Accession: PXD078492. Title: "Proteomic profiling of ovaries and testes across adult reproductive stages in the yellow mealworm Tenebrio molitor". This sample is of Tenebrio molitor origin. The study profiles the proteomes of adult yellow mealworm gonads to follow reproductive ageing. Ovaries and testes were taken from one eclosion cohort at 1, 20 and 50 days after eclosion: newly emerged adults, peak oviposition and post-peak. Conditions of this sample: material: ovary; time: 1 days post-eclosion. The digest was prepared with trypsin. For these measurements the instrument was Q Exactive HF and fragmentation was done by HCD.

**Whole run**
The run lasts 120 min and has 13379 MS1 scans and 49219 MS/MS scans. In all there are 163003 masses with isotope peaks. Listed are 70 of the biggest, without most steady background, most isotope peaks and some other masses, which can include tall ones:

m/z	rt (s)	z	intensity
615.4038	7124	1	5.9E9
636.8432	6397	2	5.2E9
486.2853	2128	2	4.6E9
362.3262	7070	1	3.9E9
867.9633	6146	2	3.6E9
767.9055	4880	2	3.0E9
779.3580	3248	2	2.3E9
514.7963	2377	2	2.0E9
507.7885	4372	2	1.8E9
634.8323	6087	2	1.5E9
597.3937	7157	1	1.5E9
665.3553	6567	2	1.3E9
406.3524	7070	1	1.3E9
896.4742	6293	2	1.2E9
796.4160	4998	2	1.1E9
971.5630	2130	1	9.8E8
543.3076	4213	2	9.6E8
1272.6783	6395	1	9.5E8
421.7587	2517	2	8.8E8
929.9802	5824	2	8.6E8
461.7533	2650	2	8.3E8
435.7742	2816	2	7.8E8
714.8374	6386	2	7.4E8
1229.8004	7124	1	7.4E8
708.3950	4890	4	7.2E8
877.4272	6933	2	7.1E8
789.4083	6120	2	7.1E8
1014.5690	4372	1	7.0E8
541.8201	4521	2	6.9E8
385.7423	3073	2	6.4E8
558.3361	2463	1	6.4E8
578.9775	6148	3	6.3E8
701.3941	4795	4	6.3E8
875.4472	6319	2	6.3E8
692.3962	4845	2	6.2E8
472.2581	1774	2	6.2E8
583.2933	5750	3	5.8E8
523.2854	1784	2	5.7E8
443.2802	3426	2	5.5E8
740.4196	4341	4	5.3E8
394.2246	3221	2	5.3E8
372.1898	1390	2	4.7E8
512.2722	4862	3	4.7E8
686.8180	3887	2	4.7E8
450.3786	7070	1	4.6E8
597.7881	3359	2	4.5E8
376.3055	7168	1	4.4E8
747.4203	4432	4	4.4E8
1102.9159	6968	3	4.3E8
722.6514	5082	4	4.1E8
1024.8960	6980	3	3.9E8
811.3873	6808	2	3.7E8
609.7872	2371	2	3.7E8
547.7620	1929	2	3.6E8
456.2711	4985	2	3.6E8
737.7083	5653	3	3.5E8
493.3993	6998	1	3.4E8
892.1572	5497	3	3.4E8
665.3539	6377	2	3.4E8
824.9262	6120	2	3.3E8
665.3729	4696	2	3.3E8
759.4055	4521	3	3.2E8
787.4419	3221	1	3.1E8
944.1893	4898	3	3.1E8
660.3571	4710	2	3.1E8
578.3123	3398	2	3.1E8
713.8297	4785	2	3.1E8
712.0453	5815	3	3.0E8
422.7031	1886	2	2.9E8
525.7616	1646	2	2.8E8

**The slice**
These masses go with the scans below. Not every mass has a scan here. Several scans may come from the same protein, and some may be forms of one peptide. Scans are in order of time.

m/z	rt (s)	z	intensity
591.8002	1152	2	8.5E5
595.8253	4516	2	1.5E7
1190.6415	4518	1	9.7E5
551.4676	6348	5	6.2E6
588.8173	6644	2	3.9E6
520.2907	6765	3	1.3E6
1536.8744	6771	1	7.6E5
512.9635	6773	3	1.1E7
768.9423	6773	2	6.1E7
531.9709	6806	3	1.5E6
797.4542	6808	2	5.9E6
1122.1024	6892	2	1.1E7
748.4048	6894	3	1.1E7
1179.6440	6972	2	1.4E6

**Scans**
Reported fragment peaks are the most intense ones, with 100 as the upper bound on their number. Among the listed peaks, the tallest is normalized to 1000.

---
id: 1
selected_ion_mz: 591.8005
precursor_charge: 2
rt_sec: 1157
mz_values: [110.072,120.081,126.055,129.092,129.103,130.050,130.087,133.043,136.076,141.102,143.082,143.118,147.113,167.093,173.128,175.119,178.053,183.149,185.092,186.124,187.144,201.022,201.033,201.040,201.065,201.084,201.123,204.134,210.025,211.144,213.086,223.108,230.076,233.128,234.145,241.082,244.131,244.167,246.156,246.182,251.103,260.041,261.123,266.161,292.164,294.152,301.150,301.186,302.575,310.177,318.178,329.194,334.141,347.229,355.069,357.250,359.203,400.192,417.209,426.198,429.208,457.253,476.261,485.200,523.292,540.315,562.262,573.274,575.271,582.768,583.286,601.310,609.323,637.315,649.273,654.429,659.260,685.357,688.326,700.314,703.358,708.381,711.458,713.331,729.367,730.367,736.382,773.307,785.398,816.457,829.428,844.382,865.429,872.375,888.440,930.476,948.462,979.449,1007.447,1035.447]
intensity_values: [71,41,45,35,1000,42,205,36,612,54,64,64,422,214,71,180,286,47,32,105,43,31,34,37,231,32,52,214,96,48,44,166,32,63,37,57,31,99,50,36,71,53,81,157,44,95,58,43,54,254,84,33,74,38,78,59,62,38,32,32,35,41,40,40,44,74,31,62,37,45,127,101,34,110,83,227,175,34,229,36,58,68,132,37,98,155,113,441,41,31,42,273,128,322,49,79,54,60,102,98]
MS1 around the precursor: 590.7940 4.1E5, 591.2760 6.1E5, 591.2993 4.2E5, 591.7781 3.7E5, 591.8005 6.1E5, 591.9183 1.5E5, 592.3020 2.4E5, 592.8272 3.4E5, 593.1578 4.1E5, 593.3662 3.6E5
Likeliest peptide: RYSMVVENGK, likely, 80%
Protein: Peroxiredoxin-5 (GEV33_002862, A0A8J6HSB9), if the peptide is right
Peak identities: 129.103 = y1-H2O, 130.087 = y1-NH3, 136.076 = imm Y, 147.113 = y1, 186.124 = y2-H2O, 204.134 = y2, 301.150 = y3-NH3, 318.178 = y3, 429.208 = y4-H2O, 583.286 = precursor-NH3^2+, 609.323 = a5, 637.315 = b5, 736.382 = b6, 865.429 = b7

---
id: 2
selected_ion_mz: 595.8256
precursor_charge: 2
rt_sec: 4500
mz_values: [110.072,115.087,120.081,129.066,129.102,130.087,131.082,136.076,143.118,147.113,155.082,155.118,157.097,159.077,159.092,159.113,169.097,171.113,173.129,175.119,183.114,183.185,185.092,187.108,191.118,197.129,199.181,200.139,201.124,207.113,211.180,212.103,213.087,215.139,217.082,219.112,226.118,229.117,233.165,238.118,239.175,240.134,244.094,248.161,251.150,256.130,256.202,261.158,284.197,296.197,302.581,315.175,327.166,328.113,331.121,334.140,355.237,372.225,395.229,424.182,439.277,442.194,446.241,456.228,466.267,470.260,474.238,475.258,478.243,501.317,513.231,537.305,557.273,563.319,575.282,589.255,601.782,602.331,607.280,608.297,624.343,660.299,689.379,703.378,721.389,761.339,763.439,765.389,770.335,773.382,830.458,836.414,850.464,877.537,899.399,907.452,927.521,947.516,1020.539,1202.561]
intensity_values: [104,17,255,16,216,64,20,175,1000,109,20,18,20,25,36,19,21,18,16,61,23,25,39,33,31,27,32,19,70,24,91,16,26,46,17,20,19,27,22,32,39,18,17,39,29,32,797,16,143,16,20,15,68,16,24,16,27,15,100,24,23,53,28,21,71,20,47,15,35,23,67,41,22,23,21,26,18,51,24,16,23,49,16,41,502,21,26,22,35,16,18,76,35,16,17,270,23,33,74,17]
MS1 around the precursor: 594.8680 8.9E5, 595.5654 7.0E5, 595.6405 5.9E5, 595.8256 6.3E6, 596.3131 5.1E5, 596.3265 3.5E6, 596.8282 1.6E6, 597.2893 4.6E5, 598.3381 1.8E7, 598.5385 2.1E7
Likeliest peptide: [+57.0215]-LLADPSAAFTK, probable, 90%
Protein: Peroxiredoxin-5 (GEV33_002862, A0A8J6HSB9)
Peak identities: 120.081 = imm F, 129.102 = y1-H2O, 130.087 = y1-NH3, 131.082 = internal-SA-CO, 143.118 = a1, 147.113 = y1, 157.097 = internal-PS-CO, 159.077 = internal-SA, 171.113 = b1, 185.092 = internal-PS, 191.118 = internal-AF-CO, 213.087 = internal-DP, 219.112 = internal-AF, 238.118 = internal-PSA-H2O, 248.161 = y2, 256.130 = internal-PSA, 256.202 = a2, 284.197 = b2, 327.166 = internal-PSAA, 355.237 = b3, 395.229 = y3, 466.267 = y4, 470.260 = b4, 474.238 = internal-PSAAF, 537.305 = y5, 575.282 = internal-PSAAFT, 624.343 = y6, 703.378 = y7-H2O, 721.389 = y7, 836.414 = y8, 907.452 = y9, 1020.539 = y10

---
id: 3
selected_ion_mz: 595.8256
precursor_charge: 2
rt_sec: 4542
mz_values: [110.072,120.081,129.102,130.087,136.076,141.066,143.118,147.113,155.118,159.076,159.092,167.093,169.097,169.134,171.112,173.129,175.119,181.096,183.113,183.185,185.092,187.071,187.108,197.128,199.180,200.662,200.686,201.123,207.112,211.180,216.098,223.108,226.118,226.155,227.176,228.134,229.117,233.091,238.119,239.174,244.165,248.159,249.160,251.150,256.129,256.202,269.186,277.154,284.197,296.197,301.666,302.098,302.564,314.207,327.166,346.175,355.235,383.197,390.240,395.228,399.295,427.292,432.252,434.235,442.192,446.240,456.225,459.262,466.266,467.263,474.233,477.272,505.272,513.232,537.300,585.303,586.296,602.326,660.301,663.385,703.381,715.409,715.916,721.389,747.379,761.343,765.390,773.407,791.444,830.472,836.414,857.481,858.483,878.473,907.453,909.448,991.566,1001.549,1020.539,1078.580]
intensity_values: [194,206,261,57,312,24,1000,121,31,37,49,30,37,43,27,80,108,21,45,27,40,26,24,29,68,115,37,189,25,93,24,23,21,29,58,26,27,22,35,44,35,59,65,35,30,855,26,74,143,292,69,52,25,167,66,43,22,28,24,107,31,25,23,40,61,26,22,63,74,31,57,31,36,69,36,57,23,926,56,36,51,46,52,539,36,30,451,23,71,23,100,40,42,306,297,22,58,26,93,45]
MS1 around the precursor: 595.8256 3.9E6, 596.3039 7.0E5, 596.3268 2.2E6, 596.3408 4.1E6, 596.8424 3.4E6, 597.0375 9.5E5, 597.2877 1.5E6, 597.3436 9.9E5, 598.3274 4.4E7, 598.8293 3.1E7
The same precursor as scan 2. The peaks in common include scan 2's y2, y3, y4, y5, y7, y8, y9 and y10.
Likeliest peptide: [+57.0215]-LLADPSAAFTK, probable, 90%
Protein: Peroxiredoxin-5 (GEV33_002862, A0A8J6HSB9)
Peak identities: 120.081 = imm F, 129.102 = y1-H2O, 130.087 = y1-NH3, 143.118 = a1, 147.113 = y1, 171.112 = b1, 238.119 = internal-PSA-H2O, 248.159 = y2, 256.129 = internal-PSA, 256.202 = a2, 284.197 = b2, 327.166 = internal-PSAA, 355.235 = b3, 395.228 = y3, 466.266 = y4, 474.233 = internal-PSAAF, 537.300 = y5, 703.381 = y7-H2O, 721.389 = y7, 836.414 = y8, 907.453 = y9, 1020.539 = y10

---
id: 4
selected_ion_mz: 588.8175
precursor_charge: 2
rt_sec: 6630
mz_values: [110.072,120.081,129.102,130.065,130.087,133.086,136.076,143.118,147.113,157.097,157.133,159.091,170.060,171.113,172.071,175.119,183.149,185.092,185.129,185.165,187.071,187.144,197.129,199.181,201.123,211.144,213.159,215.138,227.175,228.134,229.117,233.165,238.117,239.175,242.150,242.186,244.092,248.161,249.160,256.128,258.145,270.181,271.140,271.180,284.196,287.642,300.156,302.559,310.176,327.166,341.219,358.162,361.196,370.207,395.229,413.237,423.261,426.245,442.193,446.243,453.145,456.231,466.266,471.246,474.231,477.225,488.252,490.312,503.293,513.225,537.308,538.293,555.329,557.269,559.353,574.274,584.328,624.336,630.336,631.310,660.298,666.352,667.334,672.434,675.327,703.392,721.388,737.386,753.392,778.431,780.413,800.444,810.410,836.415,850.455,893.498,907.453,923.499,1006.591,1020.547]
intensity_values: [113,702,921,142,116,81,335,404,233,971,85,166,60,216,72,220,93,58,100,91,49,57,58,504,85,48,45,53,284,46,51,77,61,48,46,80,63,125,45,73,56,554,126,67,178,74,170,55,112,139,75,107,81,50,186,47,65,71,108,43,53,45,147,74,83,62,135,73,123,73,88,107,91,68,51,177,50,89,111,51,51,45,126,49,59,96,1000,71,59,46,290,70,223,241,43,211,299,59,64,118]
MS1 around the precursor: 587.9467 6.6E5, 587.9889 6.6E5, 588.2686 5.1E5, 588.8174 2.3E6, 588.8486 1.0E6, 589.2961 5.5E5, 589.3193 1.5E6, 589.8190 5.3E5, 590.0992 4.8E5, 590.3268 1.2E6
Relative to scan 2, this peptide measures about 14.02 Da lighter. The peaks in common include that scan's y2, y3, y4, y5, y6, y7, y8 and y9. Moved by the same mass: scan 2's b1 to 157.097, b2 to 270.181, b3 to 341.219.
Likeliest peptide: [+43.0058]-LLADPSAAFTK, probable, 90%
Protein: Peroxiredoxin-5 (GEV33_002862, A0A8J6HSB9)
Peak identities: 120.081 = imm F, 129.102 = a1, 130.087 = y1-NH3, 147.113 = y1, 157.097 = b1, 157.133 = internal-LA-CO, 185.092 = internal-PS, 185.129 = internal-LA, 187.071 = internal-AD, 238.117 = internal-PSA-H2O, 242.186 = a2, 248.161 = y2, 256.128 = internal-PSA, 270.181 = b2, 300.156 = internal-LAD, 327.166 = internal-PSAA, 341.219 = b3, 361.196 = y7^2+, 395.229 = y3, 466.266 = y4, 474.231 = internal-PSAAF, 537.308 = y5, 624.336 = y6, 721.388 = y7, 836.415 = y8, 907.453 = y9

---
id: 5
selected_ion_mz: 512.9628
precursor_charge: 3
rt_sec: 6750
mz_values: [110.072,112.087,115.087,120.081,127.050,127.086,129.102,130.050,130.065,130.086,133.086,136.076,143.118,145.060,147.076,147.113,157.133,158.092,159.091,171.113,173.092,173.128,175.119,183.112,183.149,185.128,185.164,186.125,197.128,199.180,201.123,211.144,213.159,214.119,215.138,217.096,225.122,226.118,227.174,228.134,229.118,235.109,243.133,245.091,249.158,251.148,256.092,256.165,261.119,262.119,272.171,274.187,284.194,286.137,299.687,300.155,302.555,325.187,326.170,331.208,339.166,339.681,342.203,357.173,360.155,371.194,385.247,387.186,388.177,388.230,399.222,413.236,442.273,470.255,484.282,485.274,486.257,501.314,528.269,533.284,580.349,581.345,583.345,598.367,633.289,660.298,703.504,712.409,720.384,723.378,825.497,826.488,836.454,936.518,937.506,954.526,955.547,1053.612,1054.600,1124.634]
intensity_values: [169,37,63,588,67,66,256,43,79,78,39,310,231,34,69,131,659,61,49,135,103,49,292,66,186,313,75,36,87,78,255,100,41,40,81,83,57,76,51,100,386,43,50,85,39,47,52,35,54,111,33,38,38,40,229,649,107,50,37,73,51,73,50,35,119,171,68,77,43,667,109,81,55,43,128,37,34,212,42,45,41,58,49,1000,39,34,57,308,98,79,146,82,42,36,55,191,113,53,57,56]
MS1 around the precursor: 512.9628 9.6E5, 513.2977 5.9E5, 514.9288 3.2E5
Likeliest peptide: ALDLAVELNPLGGVR, confident, 99%
Protein: Peroxiredoxin-5 (GEV33_002862, A0A8J6HSB9)
Peak identities: 112.087 = imm R-NH3, 143.118 = internal-AV-CO, 157.133 = a2, 158.092 = y1-NH3, 171.113 = internal-AV, 175.119 = y1, 183.149 = internal-PL-CO, 185.128 = b2, 201.123 = internal-LD-CO, 211.144 = internal-PL, 214.119 = internal-GGV, 215.138 = internal-EL-CO, 225.122 = internal-EL-H2O, 228.134 = internal-LN, 229.118 = internal-LD, 243.133 = internal-EL, 274.187 = y2, 299.687 = y6^2+, 300.155 = b3, 325.187 = internal-LNP, 331.208 = y3, 342.203 = internal-LDL, 385.247 = a4, 388.230 = y4, 399.222 = internal-DLAV, 413.236 = b4, 501.314 = y5, 581.345 = y6-NH3, 583.345 = b6, 598.367 = y6, 712.409 = y7, 825.497 = y8, 936.518 = y9-H2O, 937.506 = y9-NH3, 954.526 = y9, 1053.612 = y10, 1124.634 = y11

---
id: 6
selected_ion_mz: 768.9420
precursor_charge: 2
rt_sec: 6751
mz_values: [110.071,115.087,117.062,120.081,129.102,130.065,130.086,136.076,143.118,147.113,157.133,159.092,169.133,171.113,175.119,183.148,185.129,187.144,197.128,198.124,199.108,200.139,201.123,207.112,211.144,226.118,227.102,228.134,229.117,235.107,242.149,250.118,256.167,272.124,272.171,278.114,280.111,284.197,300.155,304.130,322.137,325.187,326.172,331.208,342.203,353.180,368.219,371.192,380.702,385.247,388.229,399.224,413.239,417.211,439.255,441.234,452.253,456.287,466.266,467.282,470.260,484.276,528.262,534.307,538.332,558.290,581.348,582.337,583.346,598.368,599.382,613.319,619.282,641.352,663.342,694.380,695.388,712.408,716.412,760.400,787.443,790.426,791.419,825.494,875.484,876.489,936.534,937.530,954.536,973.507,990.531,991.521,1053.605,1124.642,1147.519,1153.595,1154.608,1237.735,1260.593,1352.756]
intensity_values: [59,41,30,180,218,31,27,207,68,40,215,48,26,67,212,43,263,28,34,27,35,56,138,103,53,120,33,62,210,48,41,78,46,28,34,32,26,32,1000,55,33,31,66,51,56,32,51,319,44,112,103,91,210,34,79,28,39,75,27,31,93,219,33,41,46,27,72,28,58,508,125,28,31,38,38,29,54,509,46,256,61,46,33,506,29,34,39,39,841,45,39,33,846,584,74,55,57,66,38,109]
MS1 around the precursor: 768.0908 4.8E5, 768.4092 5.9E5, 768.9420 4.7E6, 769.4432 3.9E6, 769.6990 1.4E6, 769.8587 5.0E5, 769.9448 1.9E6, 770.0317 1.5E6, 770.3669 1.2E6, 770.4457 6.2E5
Same neutral mass as scan 5, at another charge and at about the same time. Shared peaks include scan 5's y3, y4, y6, y7, y8, y9, y10 and y11.
Likeliest peptide: ALDLAVELNPLGGVR, confident, 99%
Protein: Peroxiredoxin-5 (GEV33_002862, A0A8J6HSB9)
Peak identities: 143.118 = internal-AV-CO, 157.133 = a2, 171.113 = internal-AV, 175.119 = y1, 183.148 = internal-PL-CO, 185.129 = b2, 200.139 = internal-LN-CO, 201.123 = internal-LD-CO, 211.144 = internal-PL, 228.134 = internal-LN, 229.117 = internal-LD, 284.197 = internal-LAV, 300.155 = b3, 325.187 = internal-LNP, 331.208 = y3, 342.203 = internal-LDL, 385.247 = a4, 388.229 = y4, 399.224 = internal-DLAV, 413.239 = b4, 466.266 = b5-H2O, 484.276 = b5, 583.346 = b6, 598.368 = y6, 694.380 = b7-H2O, 695.388 = y7-NH3, 712.408 = y7, 825.494 = y8, 936.534 = y9-H2O, 937.530 = y9-H2O iso1, 954.536 = y9, 1053.605 = y10, 1124.642 = y11, 1237.735 = y12, 1352.756 = y13

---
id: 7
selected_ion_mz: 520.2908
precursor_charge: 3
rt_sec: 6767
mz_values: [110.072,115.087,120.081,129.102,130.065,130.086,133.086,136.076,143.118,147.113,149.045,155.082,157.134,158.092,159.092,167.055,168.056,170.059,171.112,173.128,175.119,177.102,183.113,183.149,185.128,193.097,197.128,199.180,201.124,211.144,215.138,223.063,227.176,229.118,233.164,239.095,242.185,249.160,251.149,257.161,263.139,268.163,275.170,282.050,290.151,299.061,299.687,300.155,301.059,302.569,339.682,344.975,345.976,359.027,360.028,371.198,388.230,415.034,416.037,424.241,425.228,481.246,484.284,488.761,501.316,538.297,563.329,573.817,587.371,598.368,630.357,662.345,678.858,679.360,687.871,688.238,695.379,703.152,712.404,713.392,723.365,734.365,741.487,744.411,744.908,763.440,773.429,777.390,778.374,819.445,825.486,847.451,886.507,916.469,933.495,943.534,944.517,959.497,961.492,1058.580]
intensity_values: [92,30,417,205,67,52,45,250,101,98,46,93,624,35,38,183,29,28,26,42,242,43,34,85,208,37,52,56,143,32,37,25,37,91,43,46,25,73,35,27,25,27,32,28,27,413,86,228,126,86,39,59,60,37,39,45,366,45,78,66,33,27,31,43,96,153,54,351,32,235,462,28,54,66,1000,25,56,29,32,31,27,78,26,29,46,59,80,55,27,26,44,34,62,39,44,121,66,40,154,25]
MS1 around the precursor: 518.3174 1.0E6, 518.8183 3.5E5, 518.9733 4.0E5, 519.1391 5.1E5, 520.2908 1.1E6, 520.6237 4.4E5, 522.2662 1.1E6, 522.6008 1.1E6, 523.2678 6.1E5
Against scan 6, the neutral mass is about 21.98 Da heavier. The peaks in common include scan 6's b2, b3, y1, y4, y6, y7 and y8.
Likeliest peptide: ALDLAVELNPLGGVR, carrying a sodium ion in place of a proton (+21.982 Da) at an undetermined site, probable, 90%
Protein: Peroxiredoxin-5 (GEV33_002862, A0A8J6HSB9)
Peak identities: 143.118 = internal-AV-CO, 157.134 = a2, 158.092 = y1-NH3, 171.112 = internal-AV, 175.119 = y1, 183.149 = internal-PL-CO, 185.128 = b2, 201.124 = internal-LD-CO, 211.144 = internal-PL, 229.118 = internal-LD, 257.161 = y2-NH3, 268.163 = internal-PLG, 299.687 = y6^2+, 300.155 = b3, 371.198 = y4-NH3, 388.230 = y4, 488.761 = y9^2+, 501.316 = y5, 538.297 = y10^2+, 573.817 = y11^2+, 598.368 = y6, 630.357 = y12^2+, 678.858 = y13-H2O^2+, 679.360 = y13-NH3^2+, 687.871 = y13^2+, 695.379 = y7-NH3, 712.404 = y7, 734.365 = b7, 744.411 = y14^2+, 744.908 = y14^2+ iso1, 825.486 = y8, 847.451 = b8, 933.495 = a9, 959.497 = y9-NH3, 961.492 = b9

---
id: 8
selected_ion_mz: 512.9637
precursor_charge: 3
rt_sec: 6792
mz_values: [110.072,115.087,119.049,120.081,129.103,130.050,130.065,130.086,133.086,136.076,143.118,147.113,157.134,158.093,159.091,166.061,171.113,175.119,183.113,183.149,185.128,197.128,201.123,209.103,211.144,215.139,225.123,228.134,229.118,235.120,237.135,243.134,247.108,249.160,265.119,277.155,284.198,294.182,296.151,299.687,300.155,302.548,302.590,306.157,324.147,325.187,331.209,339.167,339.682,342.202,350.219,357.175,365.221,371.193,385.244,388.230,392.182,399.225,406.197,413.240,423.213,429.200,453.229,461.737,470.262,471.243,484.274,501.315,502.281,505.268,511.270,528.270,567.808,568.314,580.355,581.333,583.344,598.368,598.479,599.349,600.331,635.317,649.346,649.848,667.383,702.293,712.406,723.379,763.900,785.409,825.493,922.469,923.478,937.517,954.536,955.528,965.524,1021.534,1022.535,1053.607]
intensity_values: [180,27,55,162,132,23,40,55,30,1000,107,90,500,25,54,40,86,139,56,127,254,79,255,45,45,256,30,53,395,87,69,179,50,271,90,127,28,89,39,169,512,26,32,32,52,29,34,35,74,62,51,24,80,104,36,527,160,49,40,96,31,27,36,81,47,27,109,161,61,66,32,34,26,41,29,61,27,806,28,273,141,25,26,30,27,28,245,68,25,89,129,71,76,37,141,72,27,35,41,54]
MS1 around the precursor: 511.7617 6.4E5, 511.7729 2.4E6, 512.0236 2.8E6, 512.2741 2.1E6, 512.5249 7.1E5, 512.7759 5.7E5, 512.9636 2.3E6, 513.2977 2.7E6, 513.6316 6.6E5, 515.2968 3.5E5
Same neutral mass as scan 6, at another charge. Recurring here: that scan's y1, y3, y4, y6, y7, y8, y9 and y10.
Likeliest peptide: ALDLAVELNPLGGVR, confident, 99%
Protein: Peroxiredoxin-5 (GEV33_002862, A0A8J6HSB9)
Peak identities: 157.134 = a2, 158.093 = y1-NH3, 175.119 = y1, 185.128 = b2, 228.134 = internal-LGG, 284.198 = internal-LAV, 299.687 = y6^2+, 300.155 = b3, 325.187 = internal-LNP, 331.209 = y3, 339.167 = internal-ELN-H2O, 342.202 = internal-LDL, 357.175 = internal-ELN, 385.244 = a4, 388.230 = y4, 399.225 = internal-DLAV, 413.240 = b4, 484.274 = b5, 501.315 = y5, 583.344 = b6, 598.368 = y6, 712.406 = y7, 825.493 = y8, 937.517 = y9-NH3, 954.536 = y9, 1053.607 = y10
Probable second peptide in the scan: LEYLDLYLVHWPHAFK [z=4] - 147.113 = y1, 243.134 = b2, 294.182 = y2, 365.221 = y3, 406.197 = b3, 785.409 = y6, 922.469 = y7, 1021.534 = y8

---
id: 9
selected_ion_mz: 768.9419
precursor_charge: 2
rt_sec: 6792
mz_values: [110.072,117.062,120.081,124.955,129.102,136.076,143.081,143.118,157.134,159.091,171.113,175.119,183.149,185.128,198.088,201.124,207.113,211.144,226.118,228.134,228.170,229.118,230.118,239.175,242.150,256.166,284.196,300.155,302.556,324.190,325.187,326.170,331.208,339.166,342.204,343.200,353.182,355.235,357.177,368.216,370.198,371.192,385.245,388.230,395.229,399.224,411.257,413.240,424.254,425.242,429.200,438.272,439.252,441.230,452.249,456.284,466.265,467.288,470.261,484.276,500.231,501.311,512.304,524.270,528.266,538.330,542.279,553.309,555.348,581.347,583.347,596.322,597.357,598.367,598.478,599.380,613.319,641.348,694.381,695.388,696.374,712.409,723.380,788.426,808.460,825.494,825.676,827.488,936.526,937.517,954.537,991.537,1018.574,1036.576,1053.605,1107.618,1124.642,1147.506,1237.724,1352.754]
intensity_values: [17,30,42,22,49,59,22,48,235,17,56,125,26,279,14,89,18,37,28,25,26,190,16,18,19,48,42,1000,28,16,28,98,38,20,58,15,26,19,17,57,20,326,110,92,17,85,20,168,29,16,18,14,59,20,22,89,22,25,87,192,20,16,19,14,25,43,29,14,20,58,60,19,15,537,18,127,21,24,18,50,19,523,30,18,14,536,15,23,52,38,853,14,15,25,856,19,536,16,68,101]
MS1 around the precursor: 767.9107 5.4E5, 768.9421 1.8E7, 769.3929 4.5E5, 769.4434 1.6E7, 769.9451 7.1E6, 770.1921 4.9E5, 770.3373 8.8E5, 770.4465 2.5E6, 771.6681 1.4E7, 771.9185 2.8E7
Same neutral mass as scan 8, at another charge and at about the same time. The peaks in common include that scan's y3, y4, y5, y6, y7, y8, y9 and y10.
Likeliest peptide: ALDLAVELNPLGGVR, confident, 99%
Protein: Peroxiredoxin-5 (GEV33_002862, A0A8J6HSB9)
Peak identities: 143.118 = internal-AV-CO, 157.134 = a2, 171.113 = internal-AV, 175.119 = y1, 183.149 = internal-PL-CO, 185.128 = b2, 201.124 = internal-LD-CO, 211.144 = internal-PL, 228.134 = internal-LN, 229.118 = internal-LD, 284.196 = internal-LAV, 300.155 = b3, 325.187 = internal-LNP, 331.208 = y3, 339.166 = internal-ELN-H2O, 342.204 = internal-LDL, 357.177 = internal-ELN, 385.245 = a4, 388.230 = y4, 395.229 = b4-H2O, 399.224 = internal-DLAV, 413.240 = b4, 424.254 = internal-PLGGV, 438.272 = internal-LNPL, 456.284 = a5, 466.265 = b5-H2O, 484.276 = b5, 501.311 = y5, 555.348 = a6, 583.347 = b6, 598.367 = y6, 694.381 = b7-H2O, 695.388 = y7-NH3, 712.409 = y7, 808.460 = y8-NH3, 825.494 = y8, 936.526 = y9-H2O, 937.517 = y9-NH3, 954.537 = y9, 1036.576 = b10, 1053.605 = y10, 1107.618 = y11-NH3, 1124.642 = y11, 1237.724 = y12, 1352.754 = y13

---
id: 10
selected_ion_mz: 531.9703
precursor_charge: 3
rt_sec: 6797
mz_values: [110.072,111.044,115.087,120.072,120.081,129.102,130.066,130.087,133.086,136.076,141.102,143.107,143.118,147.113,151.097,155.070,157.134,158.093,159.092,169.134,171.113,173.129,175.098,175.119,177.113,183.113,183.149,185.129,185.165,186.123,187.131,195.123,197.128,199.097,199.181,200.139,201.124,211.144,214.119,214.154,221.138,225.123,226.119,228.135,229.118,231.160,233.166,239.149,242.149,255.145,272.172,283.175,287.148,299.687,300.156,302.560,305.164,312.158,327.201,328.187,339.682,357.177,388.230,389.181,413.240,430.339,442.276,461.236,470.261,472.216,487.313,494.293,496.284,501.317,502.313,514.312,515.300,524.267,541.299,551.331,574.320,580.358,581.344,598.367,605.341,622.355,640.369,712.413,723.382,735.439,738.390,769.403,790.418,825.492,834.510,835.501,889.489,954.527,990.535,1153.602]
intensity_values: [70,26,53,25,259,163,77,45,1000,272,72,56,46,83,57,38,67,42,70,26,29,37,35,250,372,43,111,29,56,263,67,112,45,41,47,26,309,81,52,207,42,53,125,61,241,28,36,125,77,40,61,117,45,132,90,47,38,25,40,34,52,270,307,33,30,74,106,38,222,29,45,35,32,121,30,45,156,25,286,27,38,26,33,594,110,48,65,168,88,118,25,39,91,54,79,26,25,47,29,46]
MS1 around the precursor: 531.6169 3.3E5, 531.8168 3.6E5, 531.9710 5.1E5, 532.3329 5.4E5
Against scan 6, the neutral mass is about 57.02 Da heavier. The peaks in common include that scan's y1, y4, y6, y7, y8 and y9. Moved by the same mass: scan 6's b2 to 242.149, b3 to 357.177, b4 to 470.261, b5 to 541.299, b6 to 640.369.
Likeliest peptide: [+57.0215]-ALDLAVELNPLGGVR, likely, 70%
Protein: Peroxiredoxin-5 (GEV33_002862, A0A8J6HSB9), if the peptide is right
Peak identities: 158.093 = y1-NH3, 175.119 = y1, 214.119 = internal-GGV, 214.154 = a2, 228.135 = internal-LGG, 242.149 = b2, 299.687 = y6^2+, 300.156 = internal-DLA, 327.201 = internal-LGGV, 357.177 = b3, 388.230 = y4, 413.240 = internal-LDLA, 470.261 = b4, 501.317 = y5, 541.299 = b5, 581.344 = y6-NH3, 598.367 = y6, 622.355 = b6-H2O, 640.369 = b6, 712.413 = y7, 769.403 = b7, 825.492 = y8, 954.527 = y9

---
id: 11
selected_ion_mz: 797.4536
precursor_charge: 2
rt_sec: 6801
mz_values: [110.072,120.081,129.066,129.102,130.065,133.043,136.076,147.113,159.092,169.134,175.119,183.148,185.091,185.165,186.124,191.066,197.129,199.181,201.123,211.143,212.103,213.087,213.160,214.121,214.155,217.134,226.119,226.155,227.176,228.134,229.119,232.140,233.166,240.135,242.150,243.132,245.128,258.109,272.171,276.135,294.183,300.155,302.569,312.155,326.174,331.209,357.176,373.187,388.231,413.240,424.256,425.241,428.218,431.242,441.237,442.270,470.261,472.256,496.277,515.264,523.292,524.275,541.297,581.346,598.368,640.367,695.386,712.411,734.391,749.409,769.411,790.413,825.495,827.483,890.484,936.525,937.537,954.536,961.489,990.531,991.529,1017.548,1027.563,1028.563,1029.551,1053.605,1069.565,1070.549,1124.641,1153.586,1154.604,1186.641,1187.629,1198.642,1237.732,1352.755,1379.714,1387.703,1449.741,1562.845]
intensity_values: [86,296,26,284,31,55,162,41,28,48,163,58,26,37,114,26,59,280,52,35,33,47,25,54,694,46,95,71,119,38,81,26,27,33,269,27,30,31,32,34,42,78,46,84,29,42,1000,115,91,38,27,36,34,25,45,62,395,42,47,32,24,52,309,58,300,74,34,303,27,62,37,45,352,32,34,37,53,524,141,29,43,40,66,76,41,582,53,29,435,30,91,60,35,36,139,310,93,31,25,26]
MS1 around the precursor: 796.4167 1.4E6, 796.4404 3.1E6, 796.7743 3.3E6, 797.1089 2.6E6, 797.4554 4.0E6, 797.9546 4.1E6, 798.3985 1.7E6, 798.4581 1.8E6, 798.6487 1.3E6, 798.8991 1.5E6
Compared with scan 6, this peptide measures about 57.02 Da heavier. Shared peaks include scan 6's y6, y7, y8, y9, y10, y11, y12 and y13. Moved by the same mass: that scan's b2 to 242.150, b3 to 357.176, b4 to 470.261, b5 to 541.297, b6 to 640.367.
Likeliest peptide: [+57.0215]-ALDLAVELNPLGGVR, probable, 85%
Protein: Peroxiredoxin-5 (GEV33_002862, A0A8J6HSB9)
Peak identities: 129.066 = b1, 175.119 = y1, 183.148 = internal-PL-CO, 201.123 = internal-LD-CO, 211.143 = internal-PL, 212.103 = internal-NP, 214.155 = a2, 228.134 = internal-LN, 229.119 = internal-LD, 242.150 = b2, 243.132 = internal-EL, 300.155 = internal-DLA, 331.209 = y3, 357.176 = b3, 388.231 = y4, 413.240 = internal-LDLA, 424.256 = internal-PLGGV, 442.270 = a4, 470.261 = b4, 523.292 = b5-H2O, 541.297 = b5, 581.346 = y6-NH3, 598.368 = y6, 640.367 = b6, 695.386 = y7-NH3, 712.411 = y7, 769.411 = b7, 825.495 = y8, 936.525 = y9-H2O, 954.536 = y9, 1053.605 = y10, 1124.641 = y11, 1237.732 = y12, 1352.755 = y13

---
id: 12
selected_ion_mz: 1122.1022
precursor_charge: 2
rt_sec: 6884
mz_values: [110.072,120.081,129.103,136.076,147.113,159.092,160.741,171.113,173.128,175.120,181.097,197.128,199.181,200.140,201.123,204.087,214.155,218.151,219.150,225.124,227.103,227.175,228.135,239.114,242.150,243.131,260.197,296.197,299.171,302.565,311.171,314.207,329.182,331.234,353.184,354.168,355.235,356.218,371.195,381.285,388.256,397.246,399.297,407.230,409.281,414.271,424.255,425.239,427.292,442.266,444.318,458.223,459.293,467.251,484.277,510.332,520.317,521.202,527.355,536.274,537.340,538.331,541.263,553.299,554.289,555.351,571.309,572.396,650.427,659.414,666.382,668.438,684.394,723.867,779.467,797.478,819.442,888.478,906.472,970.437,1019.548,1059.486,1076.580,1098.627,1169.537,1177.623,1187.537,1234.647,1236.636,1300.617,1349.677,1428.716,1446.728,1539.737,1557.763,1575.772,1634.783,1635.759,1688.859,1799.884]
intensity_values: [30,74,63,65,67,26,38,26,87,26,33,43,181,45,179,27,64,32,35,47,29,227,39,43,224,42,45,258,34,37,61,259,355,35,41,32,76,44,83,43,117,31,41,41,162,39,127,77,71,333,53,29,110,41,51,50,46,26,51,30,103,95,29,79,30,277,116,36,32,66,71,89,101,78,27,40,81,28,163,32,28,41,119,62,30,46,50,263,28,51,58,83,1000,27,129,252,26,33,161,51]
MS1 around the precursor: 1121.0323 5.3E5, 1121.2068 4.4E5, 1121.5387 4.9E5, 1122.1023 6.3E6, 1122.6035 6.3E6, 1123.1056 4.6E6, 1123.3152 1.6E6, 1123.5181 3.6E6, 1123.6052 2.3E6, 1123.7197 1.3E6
Likeliest peptide: IISLQIEPDGTGLSC[+57.0215]SLAGAIK, confident, 99%
Protein: Peroxiredoxin-5 (GEV33_002862, A0A8J6HSB9)
Peak identities: 129.103 = y1-H2O, 147.113 = y1, 171.113 = internal-GL, 173.128 = internal-IS-CO, 199.181 = a2, 201.123 = internal-IS, 214.155 = internal-LQ-CO, 227.103 = internal-EP, 227.175 = b2, 242.150 = internal-LQ, 260.197 = y2, 296.197 = b3-H2O, 311.171 = internal-SLQ-H2O, 314.207 = b3, 329.182 = internal-SLQ, 331.234 = y3, 353.184 = internal-QIE-H2O, 355.235 = internal-LQI, 371.195 = internal-QIE, 388.256 = y4, 399.297 = a4, 409.281 = b4-H2O, 427.292 = b4, 442.266 = y5-NH3, 459.293 = y5, 484.277 = internal-LQIE, 527.355 = a5, 537.340 = b5-H2O, 541.263 = internal-PDGTGL, 555.351 = b5, 650.427 = b6-H2O, 659.414 = y7, 668.438 = b6, 723.867 = y15^2+, 779.467 = b7-H2O, 797.478 = b7, 819.442 = y8, 906.472 = y9, 1019.548 = y10, 1076.580 = y11, 1177.623 = y12, 1234.647 = y13, 1349.677 = y14, 1428.716 = y15-H2O, 1446.728 = y15, 1557.763 = y16-H2O, 1575.772 = y16, 1688.859 = y17, 1799.884 = y18-NH3

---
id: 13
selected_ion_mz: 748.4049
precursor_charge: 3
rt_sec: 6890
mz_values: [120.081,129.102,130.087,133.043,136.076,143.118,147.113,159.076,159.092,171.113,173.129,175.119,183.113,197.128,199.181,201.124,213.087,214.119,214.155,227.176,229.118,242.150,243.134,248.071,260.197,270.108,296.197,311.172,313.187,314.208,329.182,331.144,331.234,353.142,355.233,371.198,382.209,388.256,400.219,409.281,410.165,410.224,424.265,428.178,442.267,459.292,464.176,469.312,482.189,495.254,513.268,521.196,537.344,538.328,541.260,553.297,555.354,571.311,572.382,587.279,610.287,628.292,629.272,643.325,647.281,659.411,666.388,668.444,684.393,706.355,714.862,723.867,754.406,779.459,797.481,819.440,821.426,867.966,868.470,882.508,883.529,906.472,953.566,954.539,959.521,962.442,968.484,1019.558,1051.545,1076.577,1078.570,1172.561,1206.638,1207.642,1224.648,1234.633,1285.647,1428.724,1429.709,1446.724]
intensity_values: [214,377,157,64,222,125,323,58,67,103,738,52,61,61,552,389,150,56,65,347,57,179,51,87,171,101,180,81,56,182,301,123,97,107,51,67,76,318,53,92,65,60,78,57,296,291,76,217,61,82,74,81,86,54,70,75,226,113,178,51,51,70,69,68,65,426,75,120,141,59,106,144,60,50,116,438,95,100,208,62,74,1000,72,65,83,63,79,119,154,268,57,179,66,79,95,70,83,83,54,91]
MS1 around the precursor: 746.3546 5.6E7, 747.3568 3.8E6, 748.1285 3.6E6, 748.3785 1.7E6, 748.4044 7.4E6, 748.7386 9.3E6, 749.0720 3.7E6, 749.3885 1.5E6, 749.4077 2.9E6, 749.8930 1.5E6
The same neutral mass as scan 12, at another charge and at about the same time. Shared peaks include that scan's y5, y7, y8, y9, y10, y11, y15 and y15^2+.
Likeliest peptide: IISLQIEPDGTGLSC[+57.0215]SLAGAIK, confident, 99%
Protein: Peroxiredoxin-5 (GEV33_002862, A0A8J6HSB9)
Peak identities: 129.102 = y1-H2O, 130.087 = y1-NH3, 133.043 = imm C(cam), 143.118 = internal-GL-CO, 147.113 = y1, 159.076 = internal-GT, 171.113 = internal-GL, 173.129 = internal-IS-CO, 183.113 = internal-IS-H2O, 199.181 = a2, 201.124 = internal-IS, 213.087 = internal-PD, 214.155 = internal-LQ-CO, 227.176 = b2, 242.150 = internal-LQ, 243.134 = internal-IE, 248.071 = internal-SC[+57.0215], 260.197 = y2, 270.108 = internal-PDG, 296.197 = b3-H2O, 311.172 = internal-SLQ-H2O, 313.187 = internal-LAGA, 314.208 = b3, 329.182 = internal-SLQ, 331.234 = y3, 355.233 = internal-LQI, 388.256 = y4, 409.281 = b4-H2O, 410.224 = y8^2+, 428.178 = internal-PDGTG, 442.267 = y5-NH3, 459.292 = y5, 537.344 = b5-H2O, 538.328 = b5-NH3, 541.260 = internal-PDGTGL, 555.354 = b5, 572.382 = y6, 659.411 = y7, 714.862 = y15-H2O^2+, 723.867 = y15^2+, 797.481 = b7, 819.440 = y8, 906.472 = y9, 1019.558 = y10, 1076.577 = y11, 1206.638 = b12-H2O, 1207.642 = b12-H2O iso1, 1224.648 = b12, 1428.724 = y15-H2O, 1429.709 = y15-NH3, 1446.724 = y15

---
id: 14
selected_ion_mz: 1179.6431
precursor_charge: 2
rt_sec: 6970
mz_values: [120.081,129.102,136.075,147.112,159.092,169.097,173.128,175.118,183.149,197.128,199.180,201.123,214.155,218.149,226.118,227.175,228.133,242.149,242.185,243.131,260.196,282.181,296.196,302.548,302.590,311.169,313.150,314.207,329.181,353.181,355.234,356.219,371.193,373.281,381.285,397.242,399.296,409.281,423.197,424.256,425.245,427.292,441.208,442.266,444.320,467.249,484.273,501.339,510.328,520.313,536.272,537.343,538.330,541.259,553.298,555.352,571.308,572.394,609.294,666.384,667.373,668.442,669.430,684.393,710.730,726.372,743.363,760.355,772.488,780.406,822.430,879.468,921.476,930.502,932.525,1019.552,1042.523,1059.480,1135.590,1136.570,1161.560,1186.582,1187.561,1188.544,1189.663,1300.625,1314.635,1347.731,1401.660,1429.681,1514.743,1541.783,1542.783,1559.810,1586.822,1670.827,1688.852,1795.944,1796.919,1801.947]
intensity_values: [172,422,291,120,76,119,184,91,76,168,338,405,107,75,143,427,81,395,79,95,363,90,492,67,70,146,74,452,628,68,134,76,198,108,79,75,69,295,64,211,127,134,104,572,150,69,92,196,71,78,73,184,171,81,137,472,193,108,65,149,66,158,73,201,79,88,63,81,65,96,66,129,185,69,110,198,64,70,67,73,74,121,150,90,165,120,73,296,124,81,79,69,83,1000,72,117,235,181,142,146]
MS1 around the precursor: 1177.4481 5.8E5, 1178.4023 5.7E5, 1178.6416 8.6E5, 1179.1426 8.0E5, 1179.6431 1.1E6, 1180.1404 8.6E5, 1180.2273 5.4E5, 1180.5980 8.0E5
Likeliest peptide: IISLQIEPDGTGLSC[+57.0215]SLAGAIKL at M+2, confident, 99%
Protein: Peroxiredoxin-5 (GEV33_002862, A0A8J6HSB9)
Peak identities: 173.128 = internal-IS-CO, 199.180 = a2, 201.123 = internal-IS, 214.155 = internal-LQ-CO, 227.175 = b2, 242.149 = internal-LQ, 242.185 = y2-H2O, 260.196 = y2, 296.196 = b3-H2O, 311.169 = internal-SLQ-H2O, 314.207 = b3, 329.181 = internal-SLQ, 353.181 = internal-QIE-H2O, 355.234 = internal-LQI, 371.193 = internal-QIE, 373.281 = y3, 399.296 = a4, 409.281 = b4-H2O, 427.292 = b4, 442.266 = internal-ISLQ, 444.320 = y4, 484.273 = internal-LQIE, 501.339 = y5, 537.343 = b5-H2O, 538.330 = b5-NH3, 541.259 = internal-PDGTGL, 555.352 = b5, 668.442 = b6, 772.488 = y8, 780.406 = y16^2+, 932.525 = y9, 1019.552 = y10, 1189.663 = y12, 1347.731 = y14, 1541.783 = y16-H2O, 1542.783 = y16-NH3, 1559.810 = y16, 1670.827 = y17-H2O, 1688.852 = y17, 1801.947 = y18

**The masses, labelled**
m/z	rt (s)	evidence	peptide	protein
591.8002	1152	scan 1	RYSMVVENGK (uncertain)	Peroxiredoxin-5 (A0A8J6HSB9), if the peptide is right
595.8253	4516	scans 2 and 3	[+57.0215]-LLADPSAAFTK	Peroxiredoxin-5 (A0A8J6HSB9)
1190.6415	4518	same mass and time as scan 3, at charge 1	[+57.0215]-LLADPSAAFTK	Peroxiredoxin-5 (A0A8J6HSB9)
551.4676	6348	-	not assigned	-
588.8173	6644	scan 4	[+43.0058]-LLADPSAAFTK	Peroxiredoxin-5 (A0A8J6HSB9)
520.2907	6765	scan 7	ALDLAVELNPLGGVR and a sodium ion in place of a proton (+21.982 Da), position not fixed by the fragments	Peroxiredoxin-5 (A0A8J6HSB9)
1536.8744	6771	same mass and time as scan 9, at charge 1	ALDLAVELNPLGGVR	Peroxiredoxin-5 (A0A8J6HSB9)
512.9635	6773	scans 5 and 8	ALDLAVELNPLGGVR	Peroxiredoxin-5 (A0A8J6HSB9)
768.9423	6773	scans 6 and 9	ALDLAVELNPLGGVR	Peroxiredoxin-5 (A0A8J6HSB9)
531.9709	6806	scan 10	[+57.0215]-ALDLAVELNPLGGVR (uncertain)	Peroxiredoxin-5 (A0A8J6HSB9), if the peptide is right
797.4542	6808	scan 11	[+57.0215]-ALDLAVELNPLGGVR	Peroxiredoxin-5 (A0A8J6HSB9)
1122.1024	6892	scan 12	IISLQIEPDGTGLSC[+57.0215]SLAGAIK	Peroxiredoxin-5 (A0A8J6HSB9)
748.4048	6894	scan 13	IISLQIEPDGTGLSC[+57.0215]SLAGAIK	Peroxiredoxin-5 (A0A8J6HSB9)
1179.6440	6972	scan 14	IISLQIEPDGTGLSC[+57.0215]SLAGAIKL at M+2	Peroxiredoxin-5 (A0A8J6HSB9)

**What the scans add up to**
- Scans 2, 3, 4, 5, 6, 7, 8, 9, 11, 12, 13 and 14: 4 peptides of Peroxiredoxin-5 (GEV33_002862, A0A8J6HSB9). These scans cover residues 96-121 and 134-156 of its 156 residues. Scans 1 and 10 may belong here too.